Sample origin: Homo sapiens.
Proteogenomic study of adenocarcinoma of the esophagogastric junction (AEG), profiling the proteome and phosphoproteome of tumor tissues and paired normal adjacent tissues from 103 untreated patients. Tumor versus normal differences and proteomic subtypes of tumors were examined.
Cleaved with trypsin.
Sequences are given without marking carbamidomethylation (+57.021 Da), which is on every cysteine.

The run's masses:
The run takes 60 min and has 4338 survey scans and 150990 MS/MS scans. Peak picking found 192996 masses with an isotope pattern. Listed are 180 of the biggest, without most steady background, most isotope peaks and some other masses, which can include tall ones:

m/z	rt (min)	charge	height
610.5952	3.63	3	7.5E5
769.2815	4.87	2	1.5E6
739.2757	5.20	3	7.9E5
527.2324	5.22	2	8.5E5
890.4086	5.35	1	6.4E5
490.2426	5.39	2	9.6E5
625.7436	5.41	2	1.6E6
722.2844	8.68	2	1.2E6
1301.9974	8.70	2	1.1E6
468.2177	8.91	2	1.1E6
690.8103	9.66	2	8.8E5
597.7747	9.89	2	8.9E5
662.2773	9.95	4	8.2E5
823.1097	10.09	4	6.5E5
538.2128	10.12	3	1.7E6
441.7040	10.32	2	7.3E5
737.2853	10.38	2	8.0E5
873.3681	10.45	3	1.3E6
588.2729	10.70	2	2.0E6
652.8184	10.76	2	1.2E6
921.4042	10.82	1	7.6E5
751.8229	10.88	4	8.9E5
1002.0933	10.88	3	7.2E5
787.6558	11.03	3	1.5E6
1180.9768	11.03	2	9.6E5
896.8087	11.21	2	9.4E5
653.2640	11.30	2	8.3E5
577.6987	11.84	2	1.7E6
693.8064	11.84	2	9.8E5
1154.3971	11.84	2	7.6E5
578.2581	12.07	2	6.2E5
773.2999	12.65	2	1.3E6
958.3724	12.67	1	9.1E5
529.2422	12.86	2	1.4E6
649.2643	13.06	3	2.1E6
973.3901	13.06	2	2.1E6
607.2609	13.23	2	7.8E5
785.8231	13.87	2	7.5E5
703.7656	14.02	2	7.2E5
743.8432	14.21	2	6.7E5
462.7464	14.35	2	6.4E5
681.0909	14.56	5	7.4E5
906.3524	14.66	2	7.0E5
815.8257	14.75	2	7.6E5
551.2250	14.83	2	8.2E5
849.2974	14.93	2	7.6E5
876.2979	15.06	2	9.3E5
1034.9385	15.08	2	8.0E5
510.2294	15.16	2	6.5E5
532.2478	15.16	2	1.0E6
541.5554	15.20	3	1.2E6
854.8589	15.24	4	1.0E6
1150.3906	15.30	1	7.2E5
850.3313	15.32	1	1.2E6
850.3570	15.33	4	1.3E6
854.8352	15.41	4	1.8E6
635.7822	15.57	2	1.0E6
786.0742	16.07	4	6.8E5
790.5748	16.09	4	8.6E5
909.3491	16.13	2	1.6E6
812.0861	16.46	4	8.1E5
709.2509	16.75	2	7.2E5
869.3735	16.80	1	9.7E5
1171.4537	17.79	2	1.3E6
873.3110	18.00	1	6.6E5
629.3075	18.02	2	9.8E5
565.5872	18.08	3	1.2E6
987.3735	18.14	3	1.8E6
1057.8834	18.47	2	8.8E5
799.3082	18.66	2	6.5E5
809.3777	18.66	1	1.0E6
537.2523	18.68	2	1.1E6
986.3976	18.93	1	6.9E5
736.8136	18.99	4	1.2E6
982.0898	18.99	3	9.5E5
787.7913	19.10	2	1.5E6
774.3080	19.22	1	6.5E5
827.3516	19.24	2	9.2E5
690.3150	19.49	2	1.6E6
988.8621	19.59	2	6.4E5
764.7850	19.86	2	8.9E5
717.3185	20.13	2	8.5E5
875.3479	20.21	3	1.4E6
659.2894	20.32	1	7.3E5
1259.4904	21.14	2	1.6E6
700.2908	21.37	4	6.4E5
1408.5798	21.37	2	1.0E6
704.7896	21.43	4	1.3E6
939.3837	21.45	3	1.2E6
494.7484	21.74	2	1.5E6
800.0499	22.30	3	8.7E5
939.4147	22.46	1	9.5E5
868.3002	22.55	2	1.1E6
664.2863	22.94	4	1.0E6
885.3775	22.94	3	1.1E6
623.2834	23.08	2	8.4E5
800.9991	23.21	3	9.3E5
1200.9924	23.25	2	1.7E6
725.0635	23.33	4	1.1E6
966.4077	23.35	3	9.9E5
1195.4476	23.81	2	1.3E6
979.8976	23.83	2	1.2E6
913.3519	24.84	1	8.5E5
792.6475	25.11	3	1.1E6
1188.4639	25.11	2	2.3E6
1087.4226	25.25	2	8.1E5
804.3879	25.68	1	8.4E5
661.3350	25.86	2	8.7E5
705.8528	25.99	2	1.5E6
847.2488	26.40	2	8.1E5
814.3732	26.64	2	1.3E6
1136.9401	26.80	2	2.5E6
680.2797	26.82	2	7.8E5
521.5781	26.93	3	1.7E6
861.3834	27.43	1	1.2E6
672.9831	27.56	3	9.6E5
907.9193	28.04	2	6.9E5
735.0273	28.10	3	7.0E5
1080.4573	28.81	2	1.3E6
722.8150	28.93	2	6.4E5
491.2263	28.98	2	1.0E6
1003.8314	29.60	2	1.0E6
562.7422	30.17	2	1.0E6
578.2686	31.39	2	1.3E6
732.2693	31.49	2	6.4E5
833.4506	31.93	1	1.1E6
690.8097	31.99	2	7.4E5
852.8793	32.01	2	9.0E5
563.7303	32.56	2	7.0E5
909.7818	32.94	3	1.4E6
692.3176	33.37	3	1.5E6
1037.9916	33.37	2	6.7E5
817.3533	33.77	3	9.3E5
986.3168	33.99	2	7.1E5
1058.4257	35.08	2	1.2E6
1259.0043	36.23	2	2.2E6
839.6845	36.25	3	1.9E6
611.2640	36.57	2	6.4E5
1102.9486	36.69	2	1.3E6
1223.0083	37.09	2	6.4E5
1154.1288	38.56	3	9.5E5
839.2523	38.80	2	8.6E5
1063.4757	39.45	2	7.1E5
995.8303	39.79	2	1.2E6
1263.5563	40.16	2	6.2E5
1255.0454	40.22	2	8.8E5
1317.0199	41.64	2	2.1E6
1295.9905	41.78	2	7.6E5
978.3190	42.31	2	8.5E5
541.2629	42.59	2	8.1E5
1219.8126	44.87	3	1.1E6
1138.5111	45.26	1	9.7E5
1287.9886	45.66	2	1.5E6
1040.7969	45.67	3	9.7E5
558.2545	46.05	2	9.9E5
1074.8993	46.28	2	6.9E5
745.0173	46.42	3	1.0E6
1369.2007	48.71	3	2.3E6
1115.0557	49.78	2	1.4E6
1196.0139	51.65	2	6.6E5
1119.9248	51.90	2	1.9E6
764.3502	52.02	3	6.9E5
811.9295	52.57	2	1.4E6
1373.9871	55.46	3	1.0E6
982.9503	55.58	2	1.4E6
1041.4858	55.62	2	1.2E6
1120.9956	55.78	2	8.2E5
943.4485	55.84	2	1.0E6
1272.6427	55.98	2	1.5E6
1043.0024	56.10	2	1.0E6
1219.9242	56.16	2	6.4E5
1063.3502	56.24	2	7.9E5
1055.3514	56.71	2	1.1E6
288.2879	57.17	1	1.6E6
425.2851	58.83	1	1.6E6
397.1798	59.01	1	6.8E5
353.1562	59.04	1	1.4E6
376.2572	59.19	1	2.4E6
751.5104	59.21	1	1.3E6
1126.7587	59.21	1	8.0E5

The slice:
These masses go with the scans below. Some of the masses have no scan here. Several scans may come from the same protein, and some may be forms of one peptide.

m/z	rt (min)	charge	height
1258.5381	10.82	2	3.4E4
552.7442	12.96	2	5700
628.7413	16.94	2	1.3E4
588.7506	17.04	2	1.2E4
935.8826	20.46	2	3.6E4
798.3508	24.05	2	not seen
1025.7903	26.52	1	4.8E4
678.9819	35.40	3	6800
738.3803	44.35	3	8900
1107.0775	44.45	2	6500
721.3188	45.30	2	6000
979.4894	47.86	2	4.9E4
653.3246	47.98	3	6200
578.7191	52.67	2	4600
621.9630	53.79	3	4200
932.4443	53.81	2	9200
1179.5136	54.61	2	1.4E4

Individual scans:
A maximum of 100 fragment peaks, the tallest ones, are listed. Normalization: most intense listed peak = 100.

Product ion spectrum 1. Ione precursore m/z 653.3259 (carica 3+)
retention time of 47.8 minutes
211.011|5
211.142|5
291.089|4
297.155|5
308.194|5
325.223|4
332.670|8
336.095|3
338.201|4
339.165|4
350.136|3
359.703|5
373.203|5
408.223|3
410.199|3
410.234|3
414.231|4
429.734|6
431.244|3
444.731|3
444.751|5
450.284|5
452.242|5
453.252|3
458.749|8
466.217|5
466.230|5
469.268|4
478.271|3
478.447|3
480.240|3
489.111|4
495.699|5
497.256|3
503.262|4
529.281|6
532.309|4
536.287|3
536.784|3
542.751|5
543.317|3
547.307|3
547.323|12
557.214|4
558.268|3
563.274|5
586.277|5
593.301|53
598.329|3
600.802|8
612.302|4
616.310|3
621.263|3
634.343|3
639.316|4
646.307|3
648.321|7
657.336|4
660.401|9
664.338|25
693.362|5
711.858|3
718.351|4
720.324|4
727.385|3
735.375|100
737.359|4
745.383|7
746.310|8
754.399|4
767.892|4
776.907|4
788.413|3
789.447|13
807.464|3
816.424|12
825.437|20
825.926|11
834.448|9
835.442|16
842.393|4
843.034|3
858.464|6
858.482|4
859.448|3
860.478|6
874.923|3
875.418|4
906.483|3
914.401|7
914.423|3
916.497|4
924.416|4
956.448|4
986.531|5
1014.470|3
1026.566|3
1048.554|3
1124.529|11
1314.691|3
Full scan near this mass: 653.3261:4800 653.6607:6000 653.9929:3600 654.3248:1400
Possible identities:
* PLPPAAIES[+79.9663]PAVAAPAYSR (99%)
Source protein: Heat shock protein beta-1 (HSPB1, P04792)
Labelled peaks: b2 = 211.142, y5^2 = 297.155, b3 = 308.194, y6^2 = 332.670, internal-S[+79.9663]PA = 336.095, y9-NH3^2 = 444.731, y9^2 = 453.252, y11-H3PO4^2 = 536.287, y11-H3PO4^2 isotope = 536.784, b6 = 547.323, y5 = 593.301, y12-H3PO4^2 = 600.802, y13-H3PO4^2 = 657.336, b7 = 660.401, y6 = 664.338, y7-NH3 = 718.351, y7 = 735.375, y16-H3PO4^2 = 776.907, b8 = 789.447, y8-H2O = 816.424, y17-H3PO4^2 = 825.437, y8 = 834.448, b9-H3PO4 = 858.464, b9 = 956.448, b11-H3PO4 = 1026.566, b11 = 1124.529

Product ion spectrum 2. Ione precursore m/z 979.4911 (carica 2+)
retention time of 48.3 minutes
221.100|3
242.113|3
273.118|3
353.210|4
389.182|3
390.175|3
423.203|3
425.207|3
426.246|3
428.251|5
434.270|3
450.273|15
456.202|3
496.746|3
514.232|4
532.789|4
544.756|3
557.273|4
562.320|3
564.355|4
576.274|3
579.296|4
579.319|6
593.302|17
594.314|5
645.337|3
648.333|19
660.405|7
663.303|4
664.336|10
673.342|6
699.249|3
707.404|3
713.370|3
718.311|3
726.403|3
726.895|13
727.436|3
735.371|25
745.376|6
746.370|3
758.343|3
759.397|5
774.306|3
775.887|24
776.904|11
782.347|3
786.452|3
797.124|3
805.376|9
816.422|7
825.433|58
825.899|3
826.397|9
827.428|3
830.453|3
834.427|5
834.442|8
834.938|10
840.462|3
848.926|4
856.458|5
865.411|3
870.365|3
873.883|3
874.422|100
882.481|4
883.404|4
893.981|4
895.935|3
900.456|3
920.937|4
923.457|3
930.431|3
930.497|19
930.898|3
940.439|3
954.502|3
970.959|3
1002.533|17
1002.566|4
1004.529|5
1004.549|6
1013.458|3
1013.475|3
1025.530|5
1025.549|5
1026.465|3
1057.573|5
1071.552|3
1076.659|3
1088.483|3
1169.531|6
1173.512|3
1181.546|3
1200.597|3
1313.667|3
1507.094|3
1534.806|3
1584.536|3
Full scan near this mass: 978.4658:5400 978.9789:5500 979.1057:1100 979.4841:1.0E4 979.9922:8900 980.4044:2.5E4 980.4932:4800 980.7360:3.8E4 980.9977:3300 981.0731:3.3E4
Same neutral mass as scan 1, at another charge. Shared peaks include that scan's b7, y5, y6, y7 and y8.
Possible identities:
* PLPPAAIES[+79.9663]PAVAAPAYSR (99%)
Source protein: Heat shock protein beta-1 (HSPB1, P04792)
Labelled peaks: y3 = 425.207, internal-PPAAI = 450.273, y5-NH3 = 576.274, y5 = 593.302, b7 = 660.405, y6 = 664.336, y7 = 735.371, y16-H3PO4^2 = 776.904, y17-H3PO4^2 = 825.433, y16^2 = 825.899, y8 = 834.442, y17-H2O^2 = 865.411, y17^2 = 874.422, precursor-H3PO4^2 = 930.497, y10 = 1002.533, y11-H3PO4 = 1071.552, y11 = 1169.531, y12-H3PO4 = 1200.597, y13-H3PO4 = 1313.667

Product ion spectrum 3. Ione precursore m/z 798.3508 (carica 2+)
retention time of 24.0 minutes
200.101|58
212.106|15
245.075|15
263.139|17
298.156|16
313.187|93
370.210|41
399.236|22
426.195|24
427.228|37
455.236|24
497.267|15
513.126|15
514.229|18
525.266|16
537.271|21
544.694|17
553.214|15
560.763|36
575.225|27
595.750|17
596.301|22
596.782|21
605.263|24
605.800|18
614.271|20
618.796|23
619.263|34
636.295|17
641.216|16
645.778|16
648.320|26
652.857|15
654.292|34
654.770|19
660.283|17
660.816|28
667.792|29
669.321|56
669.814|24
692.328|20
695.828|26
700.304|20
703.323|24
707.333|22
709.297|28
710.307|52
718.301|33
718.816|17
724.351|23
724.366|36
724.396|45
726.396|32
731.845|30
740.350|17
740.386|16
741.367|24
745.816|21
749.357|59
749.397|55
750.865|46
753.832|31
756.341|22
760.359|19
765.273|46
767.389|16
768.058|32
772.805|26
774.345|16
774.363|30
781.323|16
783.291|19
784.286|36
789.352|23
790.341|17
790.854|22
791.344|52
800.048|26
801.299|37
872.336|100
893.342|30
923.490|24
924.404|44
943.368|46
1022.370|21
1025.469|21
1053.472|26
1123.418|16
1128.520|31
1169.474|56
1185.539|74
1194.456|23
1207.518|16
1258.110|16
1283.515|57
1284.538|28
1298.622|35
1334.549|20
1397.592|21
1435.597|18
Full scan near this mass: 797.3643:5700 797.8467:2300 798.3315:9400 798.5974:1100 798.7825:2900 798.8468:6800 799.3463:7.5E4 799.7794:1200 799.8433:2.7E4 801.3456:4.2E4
Possible identities:
* AQLGGPEAAKS[+79.9663]DETAA (95%)
Source protein: Heat shock protein beta-1 (HSPB1, P04792)
Labelled peaks: b2 = 200.101, internal-DE = 245.075, b3 = 313.187, b4 = 370.210, a5 = 399.236, b5 = 427.228, internal-PEAAK = 497.267, y6-H3PO4 = 575.225, b13-H3PO4^2 = 618.796, b7-NH3 = 636.295, b13^2 = 667.792, b14-H3PO4^2 = 669.321, y7-H3PO4 = 703.323, b8-NH3 = 707.333, b14-H2O^2 = 709.297, b14^2 = 718.301, b8 = 724.366, precursor-H3PO4^2 = 749.357, b15^2 = 753.832, y8-H3PO4 = 774.363, y7-H2O = 783.291, y7-NH3 = 784.286, precursor-H2O^2 = 789.352, y7 = 801.299, y8 = 872.336, b10 = 923.490, y9 = 943.368, y12-H3PO4 = 1128.520, y11 = 1169.474, y13-H3PO4 = 1185.539, y13 = 1283.515, y14-H3PO4 = 1298.622, b13 = 1334.549, b14 = 1435.597

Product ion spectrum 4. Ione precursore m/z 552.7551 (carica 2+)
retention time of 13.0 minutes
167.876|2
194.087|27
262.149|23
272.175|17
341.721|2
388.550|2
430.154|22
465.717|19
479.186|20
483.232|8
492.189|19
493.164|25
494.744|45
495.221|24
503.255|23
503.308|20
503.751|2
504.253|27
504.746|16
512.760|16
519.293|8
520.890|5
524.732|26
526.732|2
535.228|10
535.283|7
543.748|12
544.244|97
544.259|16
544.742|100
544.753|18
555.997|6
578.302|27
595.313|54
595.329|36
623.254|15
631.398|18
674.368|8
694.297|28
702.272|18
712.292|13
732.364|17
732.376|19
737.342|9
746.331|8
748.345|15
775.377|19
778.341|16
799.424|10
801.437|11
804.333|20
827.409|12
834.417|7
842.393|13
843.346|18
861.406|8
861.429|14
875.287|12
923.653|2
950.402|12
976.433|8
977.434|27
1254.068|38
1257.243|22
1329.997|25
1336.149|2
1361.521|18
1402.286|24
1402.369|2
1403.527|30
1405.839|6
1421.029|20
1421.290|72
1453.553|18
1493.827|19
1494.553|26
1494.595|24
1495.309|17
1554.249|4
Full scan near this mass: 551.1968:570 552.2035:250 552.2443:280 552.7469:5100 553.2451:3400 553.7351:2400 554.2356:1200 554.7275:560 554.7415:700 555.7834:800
Possible identities:
* QDEHGYISR (85%)
Source protein: Heat shock protein beta-1 (HSPB1, P04792)
Labelled peaks: y2 = 262.149, b4-H2O = 492.189, b4-NH3 = 493.164, precursor-H2O^2 = 543.748, precursor-NH3^2 = 544.244, precursor-NH3^2 isotope = 544.742, y5-NH3 = 578.302, y5 = 595.313, y6 = 732.376, b7 = 843.346, y7 = 861.429, y8 = 976.433

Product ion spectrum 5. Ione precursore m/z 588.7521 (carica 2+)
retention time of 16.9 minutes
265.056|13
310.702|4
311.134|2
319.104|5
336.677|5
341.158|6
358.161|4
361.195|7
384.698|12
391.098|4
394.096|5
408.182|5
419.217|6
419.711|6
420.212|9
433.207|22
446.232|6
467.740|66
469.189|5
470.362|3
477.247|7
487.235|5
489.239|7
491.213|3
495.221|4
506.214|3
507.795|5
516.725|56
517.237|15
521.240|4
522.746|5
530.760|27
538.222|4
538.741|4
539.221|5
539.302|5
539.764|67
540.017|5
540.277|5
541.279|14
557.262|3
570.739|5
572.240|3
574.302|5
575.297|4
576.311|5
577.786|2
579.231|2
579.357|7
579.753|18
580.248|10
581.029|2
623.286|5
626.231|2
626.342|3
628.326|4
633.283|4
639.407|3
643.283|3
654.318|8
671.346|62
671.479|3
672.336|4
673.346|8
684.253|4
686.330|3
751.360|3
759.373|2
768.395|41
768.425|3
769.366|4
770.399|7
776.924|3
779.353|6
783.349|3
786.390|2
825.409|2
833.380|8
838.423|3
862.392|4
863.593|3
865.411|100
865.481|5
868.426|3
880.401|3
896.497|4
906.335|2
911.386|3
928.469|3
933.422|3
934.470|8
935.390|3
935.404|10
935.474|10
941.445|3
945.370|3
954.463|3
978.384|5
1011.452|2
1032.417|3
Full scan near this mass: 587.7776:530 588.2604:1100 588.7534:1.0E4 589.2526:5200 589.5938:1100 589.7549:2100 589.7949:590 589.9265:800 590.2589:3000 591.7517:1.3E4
Possible identities:
* GSPS[+79.9663]PPQAEAR (99%)
Source protein: SH3KBP1-binding protein 1 (SHKBP1, Q8TBC3)
Labelled peaks: internal-PS[+79.9663] = 265.056, b4-H3PO4 = 311.134, y7^2 = 384.698, b4-H2O = 391.098, b5-H3PO4 = 408.182, y8-H3PO4^2 = 419.217, y4 = 446.232, y9-H3PO4^2 = 467.740, y9^2 = 516.725, precursor-H3PO4^2 = 539.764, y5-NH3 = 557.262, y5 = 574.302, precursor-H2O^2 = 579.753, precursor-NH3^2 = 580.248, y6-NH3 = 654.318, y6 = 671.346, y7-NH3 = 751.360, y7 = 768.395, b9-H3PO4 = 833.380, y9-H3PO4 = 934.470, y8 = 935.404

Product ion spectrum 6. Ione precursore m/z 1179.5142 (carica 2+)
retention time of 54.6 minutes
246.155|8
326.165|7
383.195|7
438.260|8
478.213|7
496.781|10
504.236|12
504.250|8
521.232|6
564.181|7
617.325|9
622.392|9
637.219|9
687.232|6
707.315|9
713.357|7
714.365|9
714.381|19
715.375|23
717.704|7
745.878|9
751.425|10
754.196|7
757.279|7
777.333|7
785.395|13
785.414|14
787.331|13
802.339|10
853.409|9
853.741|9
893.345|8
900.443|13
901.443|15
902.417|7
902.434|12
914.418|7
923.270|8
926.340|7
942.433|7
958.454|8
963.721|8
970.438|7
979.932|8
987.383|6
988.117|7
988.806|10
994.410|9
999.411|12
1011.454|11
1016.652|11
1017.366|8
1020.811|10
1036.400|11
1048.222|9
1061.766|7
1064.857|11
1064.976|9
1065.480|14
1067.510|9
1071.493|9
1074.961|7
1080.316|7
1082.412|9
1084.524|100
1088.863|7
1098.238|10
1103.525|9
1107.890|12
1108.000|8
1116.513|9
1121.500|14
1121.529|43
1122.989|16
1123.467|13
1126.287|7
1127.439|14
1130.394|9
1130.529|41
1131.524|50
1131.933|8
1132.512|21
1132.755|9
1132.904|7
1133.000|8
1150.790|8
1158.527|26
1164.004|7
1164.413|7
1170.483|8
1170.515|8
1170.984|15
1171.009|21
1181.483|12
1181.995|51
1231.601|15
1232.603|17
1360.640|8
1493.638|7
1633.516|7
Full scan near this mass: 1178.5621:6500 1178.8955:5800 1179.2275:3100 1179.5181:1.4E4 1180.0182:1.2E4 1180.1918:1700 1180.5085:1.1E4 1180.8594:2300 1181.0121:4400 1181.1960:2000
Possible identities:
* LPDGSS[+79.9663]FTNQFPSDAPLEEAR (45%)
* LPDGS[+79.9663]SFTNQFPSDAPLEEAR (30%)
* LPDGSSFT[+79.9663]NQFPSDAPLEEAR (20%)
Same sequence; the site is what is uncertain.
Source protein: UBX domain-containing protein 4 (UBXN4, Q92575)
Labelled peaks, taking the likeliest candidate: y2 = 246.155, b3 = 326.165, b4 = 383.195, y4 = 504.236, y5 = 617.325, b6 = 637.219, y6 = 714.381, y7 = 785.414, y8 = 900.443, y9-NH3 = 970.438, y17-NH3^2 = 979.932, y10-NH3 = 1067.510, y10 = 1084.524, y20^2 = 1122.989, b10 = 1127.439, precursor-H3PO4^2 = 1130.529, precursor-H2O^2 = 1170.515, precursor-NH3^2 = 1171.009, y11 = 1231.601, y11 isotope = 1232.603, b13-H3PO4 = 1360.640

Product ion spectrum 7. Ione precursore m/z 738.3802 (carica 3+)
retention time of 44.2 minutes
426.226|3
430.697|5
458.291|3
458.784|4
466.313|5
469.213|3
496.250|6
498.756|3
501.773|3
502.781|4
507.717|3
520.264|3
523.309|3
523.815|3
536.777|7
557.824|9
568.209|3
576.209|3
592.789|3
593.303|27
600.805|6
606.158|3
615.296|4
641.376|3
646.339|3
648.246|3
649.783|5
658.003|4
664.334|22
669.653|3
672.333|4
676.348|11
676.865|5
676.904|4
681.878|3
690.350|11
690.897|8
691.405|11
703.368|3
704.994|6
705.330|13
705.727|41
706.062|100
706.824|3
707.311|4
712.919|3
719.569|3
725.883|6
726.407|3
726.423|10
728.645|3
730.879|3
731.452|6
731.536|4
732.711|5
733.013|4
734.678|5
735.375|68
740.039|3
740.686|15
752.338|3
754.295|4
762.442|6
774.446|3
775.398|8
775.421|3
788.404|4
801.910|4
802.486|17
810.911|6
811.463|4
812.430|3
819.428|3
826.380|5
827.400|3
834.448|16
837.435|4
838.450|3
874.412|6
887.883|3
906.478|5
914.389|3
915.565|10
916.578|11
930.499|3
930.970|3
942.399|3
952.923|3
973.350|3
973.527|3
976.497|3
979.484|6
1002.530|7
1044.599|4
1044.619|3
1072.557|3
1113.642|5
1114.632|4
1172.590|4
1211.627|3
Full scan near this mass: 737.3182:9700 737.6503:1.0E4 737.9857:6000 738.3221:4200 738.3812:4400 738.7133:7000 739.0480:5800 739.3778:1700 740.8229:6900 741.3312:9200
Relative to scan 2, the neutral mass is about 255.15 Da heavier. Recurring here: that scan's y5, y6, y7, y8, y10 and y17^2. Shifted by that mass: scan 2's b7 to 915.565 (b9 here).
Possible identities:
* VRPLPPAAIES[+79.9663]PAVAAPAYSR (99%)
Source protein: Heat shock protein beta-1 (HSPB1, P04792)
Labelled peaks: b9^2 = 458.291, b4 = 466.313, y4 = 496.250, y10^2 = 501.773, y5 = 593.303, y12-H3PO4^2 = 600.805, b13-H3PO4^2 = 641.376, y6-H2O = 646.339, y12^2 = 649.783, y6 = 664.334, b13^2 = 690.350, b14-H3PO4^2 = 690.897, b14-H3PO4^2 isotope = 691.405, precursor-H3PO4^3 = 705.727, precursor-H3PO4^3 isotope = 706.062, b15-H3PO4^2 = 726.423, b14-H2O^2 = 730.879, b7 = 731.452, precursor-NH3^3 = 732.711, y7 = 735.375, b15^2 = 775.421, b16-H2O^2 = 801.910, b8 = 802.486, y8 = 834.448, y17^2 = 874.412, b9 = 915.565, y19-H3PO4^2 = 930.499, y18^2 = 930.970, b19^2 = 976.497, y19^2 = 979.484, y10 = 1002.530, b10 = 1044.619, b11-H3PO4 = 1113.642, b11 = 1211.627

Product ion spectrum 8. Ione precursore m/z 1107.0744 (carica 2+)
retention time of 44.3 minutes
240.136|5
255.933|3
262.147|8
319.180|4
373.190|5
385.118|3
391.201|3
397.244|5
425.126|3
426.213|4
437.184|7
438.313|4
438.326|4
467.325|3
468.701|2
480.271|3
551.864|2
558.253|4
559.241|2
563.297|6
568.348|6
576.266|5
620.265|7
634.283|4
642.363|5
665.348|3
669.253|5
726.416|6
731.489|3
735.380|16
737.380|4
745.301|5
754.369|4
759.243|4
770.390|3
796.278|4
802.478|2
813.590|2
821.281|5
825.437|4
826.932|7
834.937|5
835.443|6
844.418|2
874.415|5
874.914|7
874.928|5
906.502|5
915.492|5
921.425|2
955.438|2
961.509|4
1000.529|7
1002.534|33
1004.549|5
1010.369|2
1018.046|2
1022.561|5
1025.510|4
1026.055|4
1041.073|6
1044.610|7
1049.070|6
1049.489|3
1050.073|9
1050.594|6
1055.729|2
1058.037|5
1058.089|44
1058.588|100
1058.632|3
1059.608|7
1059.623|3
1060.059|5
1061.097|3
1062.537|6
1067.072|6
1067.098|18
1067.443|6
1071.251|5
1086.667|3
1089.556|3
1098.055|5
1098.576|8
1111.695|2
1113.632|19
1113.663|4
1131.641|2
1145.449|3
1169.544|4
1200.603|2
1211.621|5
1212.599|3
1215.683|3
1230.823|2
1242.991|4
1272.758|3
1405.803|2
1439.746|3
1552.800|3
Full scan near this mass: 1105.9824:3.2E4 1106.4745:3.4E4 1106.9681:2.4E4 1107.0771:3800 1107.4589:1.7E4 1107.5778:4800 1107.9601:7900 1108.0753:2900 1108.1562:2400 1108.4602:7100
The same neutral mass as scan 7, at another charge and at about the same time. The peaks in common include scan 7's b8, b10, b11, y7, y10 and y17^2.
Possible identities:
* VRPLPPAAIES[+79.9663]PAVAAPAYSR (90%)
Source protein: Heat shock protein beta-1 (HSPB1, P04792)
Labelled peaks: y2 = 262.147, y11-H2O^2 = 576.266, b15-H3PO4^2 = 726.416, y7 = 735.380, b8 = 802.478, y17-H3PO4^2 = 825.437, y17^2 = 874.415, y17^2 isotope = 874.914, y10 = 1002.534, b10 = 1044.610, precursor-H3PO4^2 = 1058.089, precursor-H3PO4^2 isotope = 1058.588, precursor-H2O^2 = 1098.055, precursor-NH3^2 = 1098.576, b11-H3PO4 = 1113.632, y11 = 1169.544, y12-H3PO4 = 1200.603, b11 = 1211.621, y16-H3PO4 = 1552.800

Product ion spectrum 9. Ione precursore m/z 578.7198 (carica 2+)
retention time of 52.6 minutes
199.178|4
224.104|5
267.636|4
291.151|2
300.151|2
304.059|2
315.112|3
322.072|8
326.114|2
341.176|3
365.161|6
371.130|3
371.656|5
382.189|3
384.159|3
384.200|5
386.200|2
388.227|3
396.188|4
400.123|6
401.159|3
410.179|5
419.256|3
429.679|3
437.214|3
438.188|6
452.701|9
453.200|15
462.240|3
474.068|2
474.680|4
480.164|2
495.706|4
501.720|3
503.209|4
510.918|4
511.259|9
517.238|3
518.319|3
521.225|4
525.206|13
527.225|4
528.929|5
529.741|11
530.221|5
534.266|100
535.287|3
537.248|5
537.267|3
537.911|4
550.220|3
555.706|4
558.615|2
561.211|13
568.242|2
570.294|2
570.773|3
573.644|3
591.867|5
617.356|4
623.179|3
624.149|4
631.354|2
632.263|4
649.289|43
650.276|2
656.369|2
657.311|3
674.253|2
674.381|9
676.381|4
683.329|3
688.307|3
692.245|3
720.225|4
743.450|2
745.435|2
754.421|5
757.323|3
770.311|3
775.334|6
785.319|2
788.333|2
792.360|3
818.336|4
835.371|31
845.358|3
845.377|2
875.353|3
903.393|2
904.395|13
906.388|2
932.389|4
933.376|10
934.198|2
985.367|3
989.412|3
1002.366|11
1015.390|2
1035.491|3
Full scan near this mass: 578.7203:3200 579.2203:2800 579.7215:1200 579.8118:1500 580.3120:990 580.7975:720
Possible identities:
* GPS[+79.9663]WDPFRD (99%)
Source protein: Heat shock protein beta-1 (HSPB1, P04792)
Labelled peaks: b3-H3PO4 = 224.104, y4^2 = 267.636, b4-H3PO4 = 410.179, y3 = 437.214, y7-H3PO4^2 = 452.701, b8-H2O^2 = 503.209, y4-NH3 = 517.238, b5-H3PO4 = 525.206, precursor-H3PO4^2 = 529.741, y4 = 534.266, y8^2 = 550.220, b5 = 623.179, y5-NH3 = 632.263, y5 = 649.289, a6 = 692.245, b6 = 720.225, y6-NH3 = 818.336, y6 = 835.371, y7-H3PO4 = 904.395, y7 = 1002.366

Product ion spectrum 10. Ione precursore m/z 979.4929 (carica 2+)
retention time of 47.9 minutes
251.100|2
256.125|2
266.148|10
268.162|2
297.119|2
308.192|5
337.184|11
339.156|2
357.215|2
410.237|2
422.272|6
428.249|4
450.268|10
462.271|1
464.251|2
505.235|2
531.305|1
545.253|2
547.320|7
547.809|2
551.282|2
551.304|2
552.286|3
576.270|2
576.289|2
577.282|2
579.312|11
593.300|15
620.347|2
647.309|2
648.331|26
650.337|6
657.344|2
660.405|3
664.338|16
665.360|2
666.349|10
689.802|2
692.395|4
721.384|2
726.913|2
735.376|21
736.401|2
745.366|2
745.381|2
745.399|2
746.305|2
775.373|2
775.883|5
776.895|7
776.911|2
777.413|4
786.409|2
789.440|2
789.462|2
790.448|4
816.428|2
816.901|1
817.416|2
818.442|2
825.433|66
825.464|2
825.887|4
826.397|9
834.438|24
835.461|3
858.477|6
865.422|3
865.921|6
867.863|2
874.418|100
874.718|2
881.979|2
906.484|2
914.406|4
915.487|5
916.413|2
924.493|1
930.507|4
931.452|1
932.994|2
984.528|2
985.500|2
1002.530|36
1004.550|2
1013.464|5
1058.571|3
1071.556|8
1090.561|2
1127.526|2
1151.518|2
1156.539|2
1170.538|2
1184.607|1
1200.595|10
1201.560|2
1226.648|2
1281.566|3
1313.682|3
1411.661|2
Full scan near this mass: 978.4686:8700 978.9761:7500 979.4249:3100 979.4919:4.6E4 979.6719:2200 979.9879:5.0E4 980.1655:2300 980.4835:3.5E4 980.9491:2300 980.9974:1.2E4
Same precursor as scan 2 and at about the same time. The peaks in common include scan 2's b7, y5, y6, y7, y8, y10, y16^2 and y17^2.
Possible identities:
* PLPPAAIES[+79.9663]PAVAAPAYSR (99%)
Source protein: Heat shock protein beta-1 (HSPB1, P04792)
Labelled peaks: internal-YS = 251.100, internal-PPA = 266.148, internal-PAV = 268.162, b3 = 308.192, internal-PPAA = 337.184, internal-PAVAA = 410.237, internal-PPAAI = 450.268, b6 = 547.320, y5-NH3 = 576.270, internal-PPAAIE = 579.312, y5 = 593.300, y6-NH3 = 647.309, y13-H3PO4^2 = 657.344, b7 = 660.405, y6 = 664.338, y7 = 735.376, y16-H3PO4^2 = 776.911, b8 = 789.440, y8-H2O = 816.428, y16-H2O^2 = 816.901, y8-NH3 = 817.416, y17-H3PO4^2 = 825.433, y16^2 = 825.887, y8 = 834.438, b9-H3PO4 = 858.477, y17-H2O^2 = 865.422, y17-NH3^2 = 865.921, y17^2 = 874.418, y18-H3PO4^2 = 881.979, precursor-H3PO4^2 = 930.507, y10-H2O = 984.528, y10-NH3 = 985.500, y10 = 1002.530, y11-H3PO4 = 1071.556, y11-H2O = 1151.518, y12-H3PO4 = 1200.595, y12-NH3 = 1281.566, y13-H3PO4 = 1313.682, y13 = 1411.661

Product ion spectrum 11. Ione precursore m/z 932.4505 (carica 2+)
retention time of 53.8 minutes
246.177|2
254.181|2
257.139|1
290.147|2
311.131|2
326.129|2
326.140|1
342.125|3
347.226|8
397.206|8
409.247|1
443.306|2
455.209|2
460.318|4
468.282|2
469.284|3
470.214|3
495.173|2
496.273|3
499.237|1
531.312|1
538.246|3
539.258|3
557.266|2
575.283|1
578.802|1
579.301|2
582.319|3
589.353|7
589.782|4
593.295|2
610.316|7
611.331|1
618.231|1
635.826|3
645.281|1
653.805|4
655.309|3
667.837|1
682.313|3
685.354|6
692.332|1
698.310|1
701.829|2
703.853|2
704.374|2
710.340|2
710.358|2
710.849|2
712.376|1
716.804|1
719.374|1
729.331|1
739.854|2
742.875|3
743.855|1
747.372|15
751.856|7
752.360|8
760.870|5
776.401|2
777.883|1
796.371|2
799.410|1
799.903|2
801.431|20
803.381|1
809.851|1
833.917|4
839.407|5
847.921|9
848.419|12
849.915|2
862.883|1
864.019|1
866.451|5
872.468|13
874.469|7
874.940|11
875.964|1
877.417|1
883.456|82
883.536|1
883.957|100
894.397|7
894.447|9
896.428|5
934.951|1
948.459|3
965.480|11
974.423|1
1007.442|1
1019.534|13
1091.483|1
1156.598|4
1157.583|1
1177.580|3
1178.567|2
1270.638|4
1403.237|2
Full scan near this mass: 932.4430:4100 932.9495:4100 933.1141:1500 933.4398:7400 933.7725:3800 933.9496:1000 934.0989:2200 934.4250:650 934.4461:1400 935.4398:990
Possible identities:
* VS[+79.9663]LDVNHFAPDELTVK (99%)
Source protein: Heat shock protein beta-1 (HSPB1, P04792)
Labelled peaks: y2 = 246.177, internal-PDE = 342.125, y3 = 347.226, b4-H3PO4 = 397.206, internal-PDEL = 455.209, y4 = 460.318, internal-NHFA = 470.214, b4 = 495.173, b5-H3PO4 = 496.273, y10^2 = 578.802, y10^2 isotope = 579.301, y5 = 589.353, b6-H3PO4 = 610.316, y11^2 = 635.826, b12-H3PO4^2 = 653.805, y12^2 = 685.354, y6 = 704.374, b13-H3PO4^2 = 710.340, y13^2 = 742.875, b7-H3PO4 = 747.372, b14-H3PO4^2 = 760.870, y14^2 = 799.410, y7 = 801.431, b14^2 = 809.851, y15-H3PO4^2 = 833.917, y8 = 872.468, precursor-H3PO4^2 = 883.456, precursor-H3PO4^2 isotope = 883.957, b8-H3PO4 = 894.447, b9-H3PO4 = 965.480, b8-H2O = 974.423, y9 = 1019.534, y10 = 1156.598, y11 = 1270.638

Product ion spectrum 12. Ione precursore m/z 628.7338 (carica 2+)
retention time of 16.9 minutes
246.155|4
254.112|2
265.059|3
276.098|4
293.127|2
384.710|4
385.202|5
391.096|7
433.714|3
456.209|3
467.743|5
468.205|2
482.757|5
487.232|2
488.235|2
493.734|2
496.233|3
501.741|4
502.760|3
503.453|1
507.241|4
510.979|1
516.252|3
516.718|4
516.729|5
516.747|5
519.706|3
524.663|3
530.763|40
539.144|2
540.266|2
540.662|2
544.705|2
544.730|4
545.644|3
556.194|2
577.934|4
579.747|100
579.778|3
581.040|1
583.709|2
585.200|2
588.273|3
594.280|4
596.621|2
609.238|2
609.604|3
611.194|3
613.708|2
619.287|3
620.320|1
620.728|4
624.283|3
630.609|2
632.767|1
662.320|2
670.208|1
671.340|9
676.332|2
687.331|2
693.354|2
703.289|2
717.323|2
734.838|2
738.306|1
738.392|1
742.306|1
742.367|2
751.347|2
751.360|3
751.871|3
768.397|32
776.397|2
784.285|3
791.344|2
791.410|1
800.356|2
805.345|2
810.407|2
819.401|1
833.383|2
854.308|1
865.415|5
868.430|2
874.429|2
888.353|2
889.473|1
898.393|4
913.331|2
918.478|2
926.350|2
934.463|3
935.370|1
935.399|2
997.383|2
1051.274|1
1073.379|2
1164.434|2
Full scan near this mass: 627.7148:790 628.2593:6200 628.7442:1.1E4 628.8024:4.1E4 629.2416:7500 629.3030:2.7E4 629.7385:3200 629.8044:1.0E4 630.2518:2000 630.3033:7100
Relative to scan 5, the neutral mass is about 79.96 Da heavier. Recurring here: scan 5's y6, y7, y8 and y9^2.
Possible identities:
* GS[+79.9663]PS[+79.9663]PPQAEAR (99%)
Source protein: SH3KBP1-binding protein 1 (SHKBP1, Q8TBC3)
Labelled peaks: y2 = 246.155, internal-S[+79.9663]P = 265.059, y7^2 = 384.710, b4-H3PO4 = 391.096, y9-H3PO4^2 = 467.743, y8^2 = 468.205, y9^2 = 516.729, precursor-H3PO4^2 = 579.747, b6-H3PO4 = 585.200, y6 = 671.340, y7-NH3 = 751.360, y7 = 768.397, b9-H3PO4 = 913.331, y9-H3PO4 = 934.463, y8 = 935.399

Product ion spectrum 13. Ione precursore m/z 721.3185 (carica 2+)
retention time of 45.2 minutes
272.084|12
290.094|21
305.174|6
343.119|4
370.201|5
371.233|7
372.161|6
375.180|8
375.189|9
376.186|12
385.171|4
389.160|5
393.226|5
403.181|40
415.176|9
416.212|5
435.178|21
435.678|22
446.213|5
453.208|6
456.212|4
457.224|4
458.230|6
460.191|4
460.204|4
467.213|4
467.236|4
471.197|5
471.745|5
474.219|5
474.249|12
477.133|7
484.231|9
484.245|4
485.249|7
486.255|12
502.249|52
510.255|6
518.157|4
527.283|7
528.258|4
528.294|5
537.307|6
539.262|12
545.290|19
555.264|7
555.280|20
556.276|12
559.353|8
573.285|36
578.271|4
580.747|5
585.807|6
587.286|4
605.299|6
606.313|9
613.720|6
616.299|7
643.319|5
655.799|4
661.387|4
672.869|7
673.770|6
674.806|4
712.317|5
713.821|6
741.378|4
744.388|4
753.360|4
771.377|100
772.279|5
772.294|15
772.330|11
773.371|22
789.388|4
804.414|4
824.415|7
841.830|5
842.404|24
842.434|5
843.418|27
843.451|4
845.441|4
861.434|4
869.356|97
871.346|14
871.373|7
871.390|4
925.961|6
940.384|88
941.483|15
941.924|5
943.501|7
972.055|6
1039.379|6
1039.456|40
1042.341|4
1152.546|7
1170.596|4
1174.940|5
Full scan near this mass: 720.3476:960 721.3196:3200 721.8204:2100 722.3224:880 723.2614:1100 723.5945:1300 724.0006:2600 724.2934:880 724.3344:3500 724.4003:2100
Possible identities: unassigned

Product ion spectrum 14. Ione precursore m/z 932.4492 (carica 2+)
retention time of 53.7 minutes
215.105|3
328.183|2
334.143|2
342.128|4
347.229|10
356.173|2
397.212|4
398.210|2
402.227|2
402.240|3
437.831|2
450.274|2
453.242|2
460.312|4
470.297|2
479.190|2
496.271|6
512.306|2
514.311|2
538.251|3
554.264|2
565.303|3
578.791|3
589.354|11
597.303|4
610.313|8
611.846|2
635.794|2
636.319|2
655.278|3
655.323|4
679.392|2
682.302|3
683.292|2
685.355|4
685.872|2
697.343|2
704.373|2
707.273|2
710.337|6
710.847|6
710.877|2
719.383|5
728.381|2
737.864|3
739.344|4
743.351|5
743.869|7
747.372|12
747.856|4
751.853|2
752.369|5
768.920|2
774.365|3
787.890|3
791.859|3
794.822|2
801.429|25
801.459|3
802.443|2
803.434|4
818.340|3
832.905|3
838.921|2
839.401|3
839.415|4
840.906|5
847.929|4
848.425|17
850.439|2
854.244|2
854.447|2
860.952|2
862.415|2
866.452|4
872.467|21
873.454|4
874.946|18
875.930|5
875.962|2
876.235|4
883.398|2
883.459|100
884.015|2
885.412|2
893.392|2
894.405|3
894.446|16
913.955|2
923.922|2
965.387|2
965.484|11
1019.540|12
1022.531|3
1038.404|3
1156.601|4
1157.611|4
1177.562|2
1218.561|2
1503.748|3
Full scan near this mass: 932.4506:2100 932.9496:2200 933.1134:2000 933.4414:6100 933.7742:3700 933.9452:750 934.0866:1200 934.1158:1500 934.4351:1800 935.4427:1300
Same precursor as scan 11 and at about the same time. Recurring here: scan 11's y4, y5, y6, y7, y8, y9, y10 and y12^2.
Possible identities:
* VS[+79.9663]LDVNHFAPDELTVK (99%)
Source protein: Heat shock protein beta-1 (HSPB1, P04792)
Labelled peaks: internal-PDE = 342.128, y3 = 347.229, internal-HFA = 356.173, b4-H3PO4 = 397.212, y4 = 460.312, b5-H3PO4 = 496.271, y5 = 589.354, b6-H3PO4 = 610.313, y12^2 = 685.355, y6 = 704.373, b13-H3PO4^2 = 710.337, b7-H3PO4 = 747.372, y7 = 801.429, y8-H2O = 854.447, y8 = 872.467, precursor-H3PO4^2 = 883.459, b8-H3PO4 = 894.446, precursor-NH3^2 = 923.922, b9-H3PO4 = 965.484, y9 = 1019.540, y10 = 1156.601, y10 isotope = 1157.611, b11-H3PO4 = 1177.562

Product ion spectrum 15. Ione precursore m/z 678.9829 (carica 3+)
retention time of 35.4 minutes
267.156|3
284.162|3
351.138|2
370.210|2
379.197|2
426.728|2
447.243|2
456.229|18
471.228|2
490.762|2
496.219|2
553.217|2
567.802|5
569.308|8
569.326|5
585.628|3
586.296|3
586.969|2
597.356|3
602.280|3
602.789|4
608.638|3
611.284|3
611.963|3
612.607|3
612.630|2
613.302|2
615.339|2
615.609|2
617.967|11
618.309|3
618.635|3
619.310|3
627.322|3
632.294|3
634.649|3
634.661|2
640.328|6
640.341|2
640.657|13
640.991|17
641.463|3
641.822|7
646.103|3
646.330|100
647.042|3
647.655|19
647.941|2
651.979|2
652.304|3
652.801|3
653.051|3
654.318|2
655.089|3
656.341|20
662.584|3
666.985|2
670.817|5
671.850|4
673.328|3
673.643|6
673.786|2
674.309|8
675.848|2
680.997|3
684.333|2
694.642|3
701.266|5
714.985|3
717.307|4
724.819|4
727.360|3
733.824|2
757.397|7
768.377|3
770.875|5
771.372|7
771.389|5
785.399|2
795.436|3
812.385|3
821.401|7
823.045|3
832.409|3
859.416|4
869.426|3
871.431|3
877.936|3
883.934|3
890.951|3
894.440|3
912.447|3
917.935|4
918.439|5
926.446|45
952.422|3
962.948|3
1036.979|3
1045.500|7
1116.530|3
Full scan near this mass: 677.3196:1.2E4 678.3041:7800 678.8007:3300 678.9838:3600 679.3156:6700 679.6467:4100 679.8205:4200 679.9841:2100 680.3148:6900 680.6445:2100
Possible identities:
* IS[+79.9663]LTSLHSASSNTSLSGHR (95%)
Source protein: SH3KBP1-binding protein 1 (SHKBP1, Q8TBC3)
Labelled peaks: y7^2 = 379.197, y4 = 456.229, y9-NH3^2 = 471.228, y5 = 569.308, y17^3 = 585.628, b6-H3PO4 = 597.356, y12^2 = 602.280, precursor-H3PO4^3 = 646.330, y6 = 656.341, y13^2 = 670.817, precursor-NH3^3 = 673.328, b14-H2O^2 = 724.819, y14^2 = 727.360, b14^2 = 733.824, y7 = 757.397, y15^2 = 770.875, y15^2 isotope = 771.372, y16-H2O^2 = 812.385, y16^2 = 821.401, b7 = 832.409, y17-NH3^2 = 869.426, y8 = 871.431, y17^2 = 877.936, y18-H3PO4^2 = 912.447, y18-H2O^2 = 952.422, y10 = 1045.500, y11 = 1116.530

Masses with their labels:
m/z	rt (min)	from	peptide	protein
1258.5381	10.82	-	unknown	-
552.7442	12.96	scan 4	QDEHGYISR	HSPB1
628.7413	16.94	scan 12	GS[+79.9663]PS[+79.9663]PPQAEAR	SHKBP1
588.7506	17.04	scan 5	GSPS[+79.9663]PPQAEAR	SHKBP1
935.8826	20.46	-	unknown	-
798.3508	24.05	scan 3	AQLGGPEAAKS[+79.9663]DETAA	HSPB1
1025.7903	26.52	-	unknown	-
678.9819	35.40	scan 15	IS[+79.9663]LTSLHSASSNTSLSGHR	SHKBP1
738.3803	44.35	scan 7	VRPLPPAAIES[+79.9663]PAVAAPAYSR	HSPB1
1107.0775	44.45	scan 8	VRPLPPAAIES[+79.9663]PAVAAPAYSR	HSPB1
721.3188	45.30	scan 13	unknown	-
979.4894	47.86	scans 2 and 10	PLPPAAIES[+79.9663]PAVAAPAYSR	HSPB1
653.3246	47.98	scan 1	PLPPAAIES[+79.9663]PAVAAPAYSR	HSPB1
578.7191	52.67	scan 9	GPS[+79.9663]WDPFRD	HSPB1
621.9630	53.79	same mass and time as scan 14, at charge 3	VS[+79.9663]LDVNHFAPDELTVK	HSPB1
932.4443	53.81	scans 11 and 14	VS[+79.9663]LDVNHFAPDELTVK	HSPB1
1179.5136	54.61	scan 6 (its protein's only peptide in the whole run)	LPDGSS[+79.9663]FTNQFPSDAPLEEAR (site uncertain)	UBXN4 (rests on one peptide)

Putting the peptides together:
- Scans 1, 2, 3, 4, 7, 8, 9, 10, 11 and 14: 6 peptides of Heat shock protein beta-1 (HSPB1, P04792). These scans cover residues 13-21, 55-75, 97-112, 128-136 and 189-204 of its 205 residues.
- Scans 5, 12 and 15: 2 peptides of SH3KBP1-binding protein 1 (SHKBP1, Q8TBC3). These scans cover residues 627-656 of its 707 residues.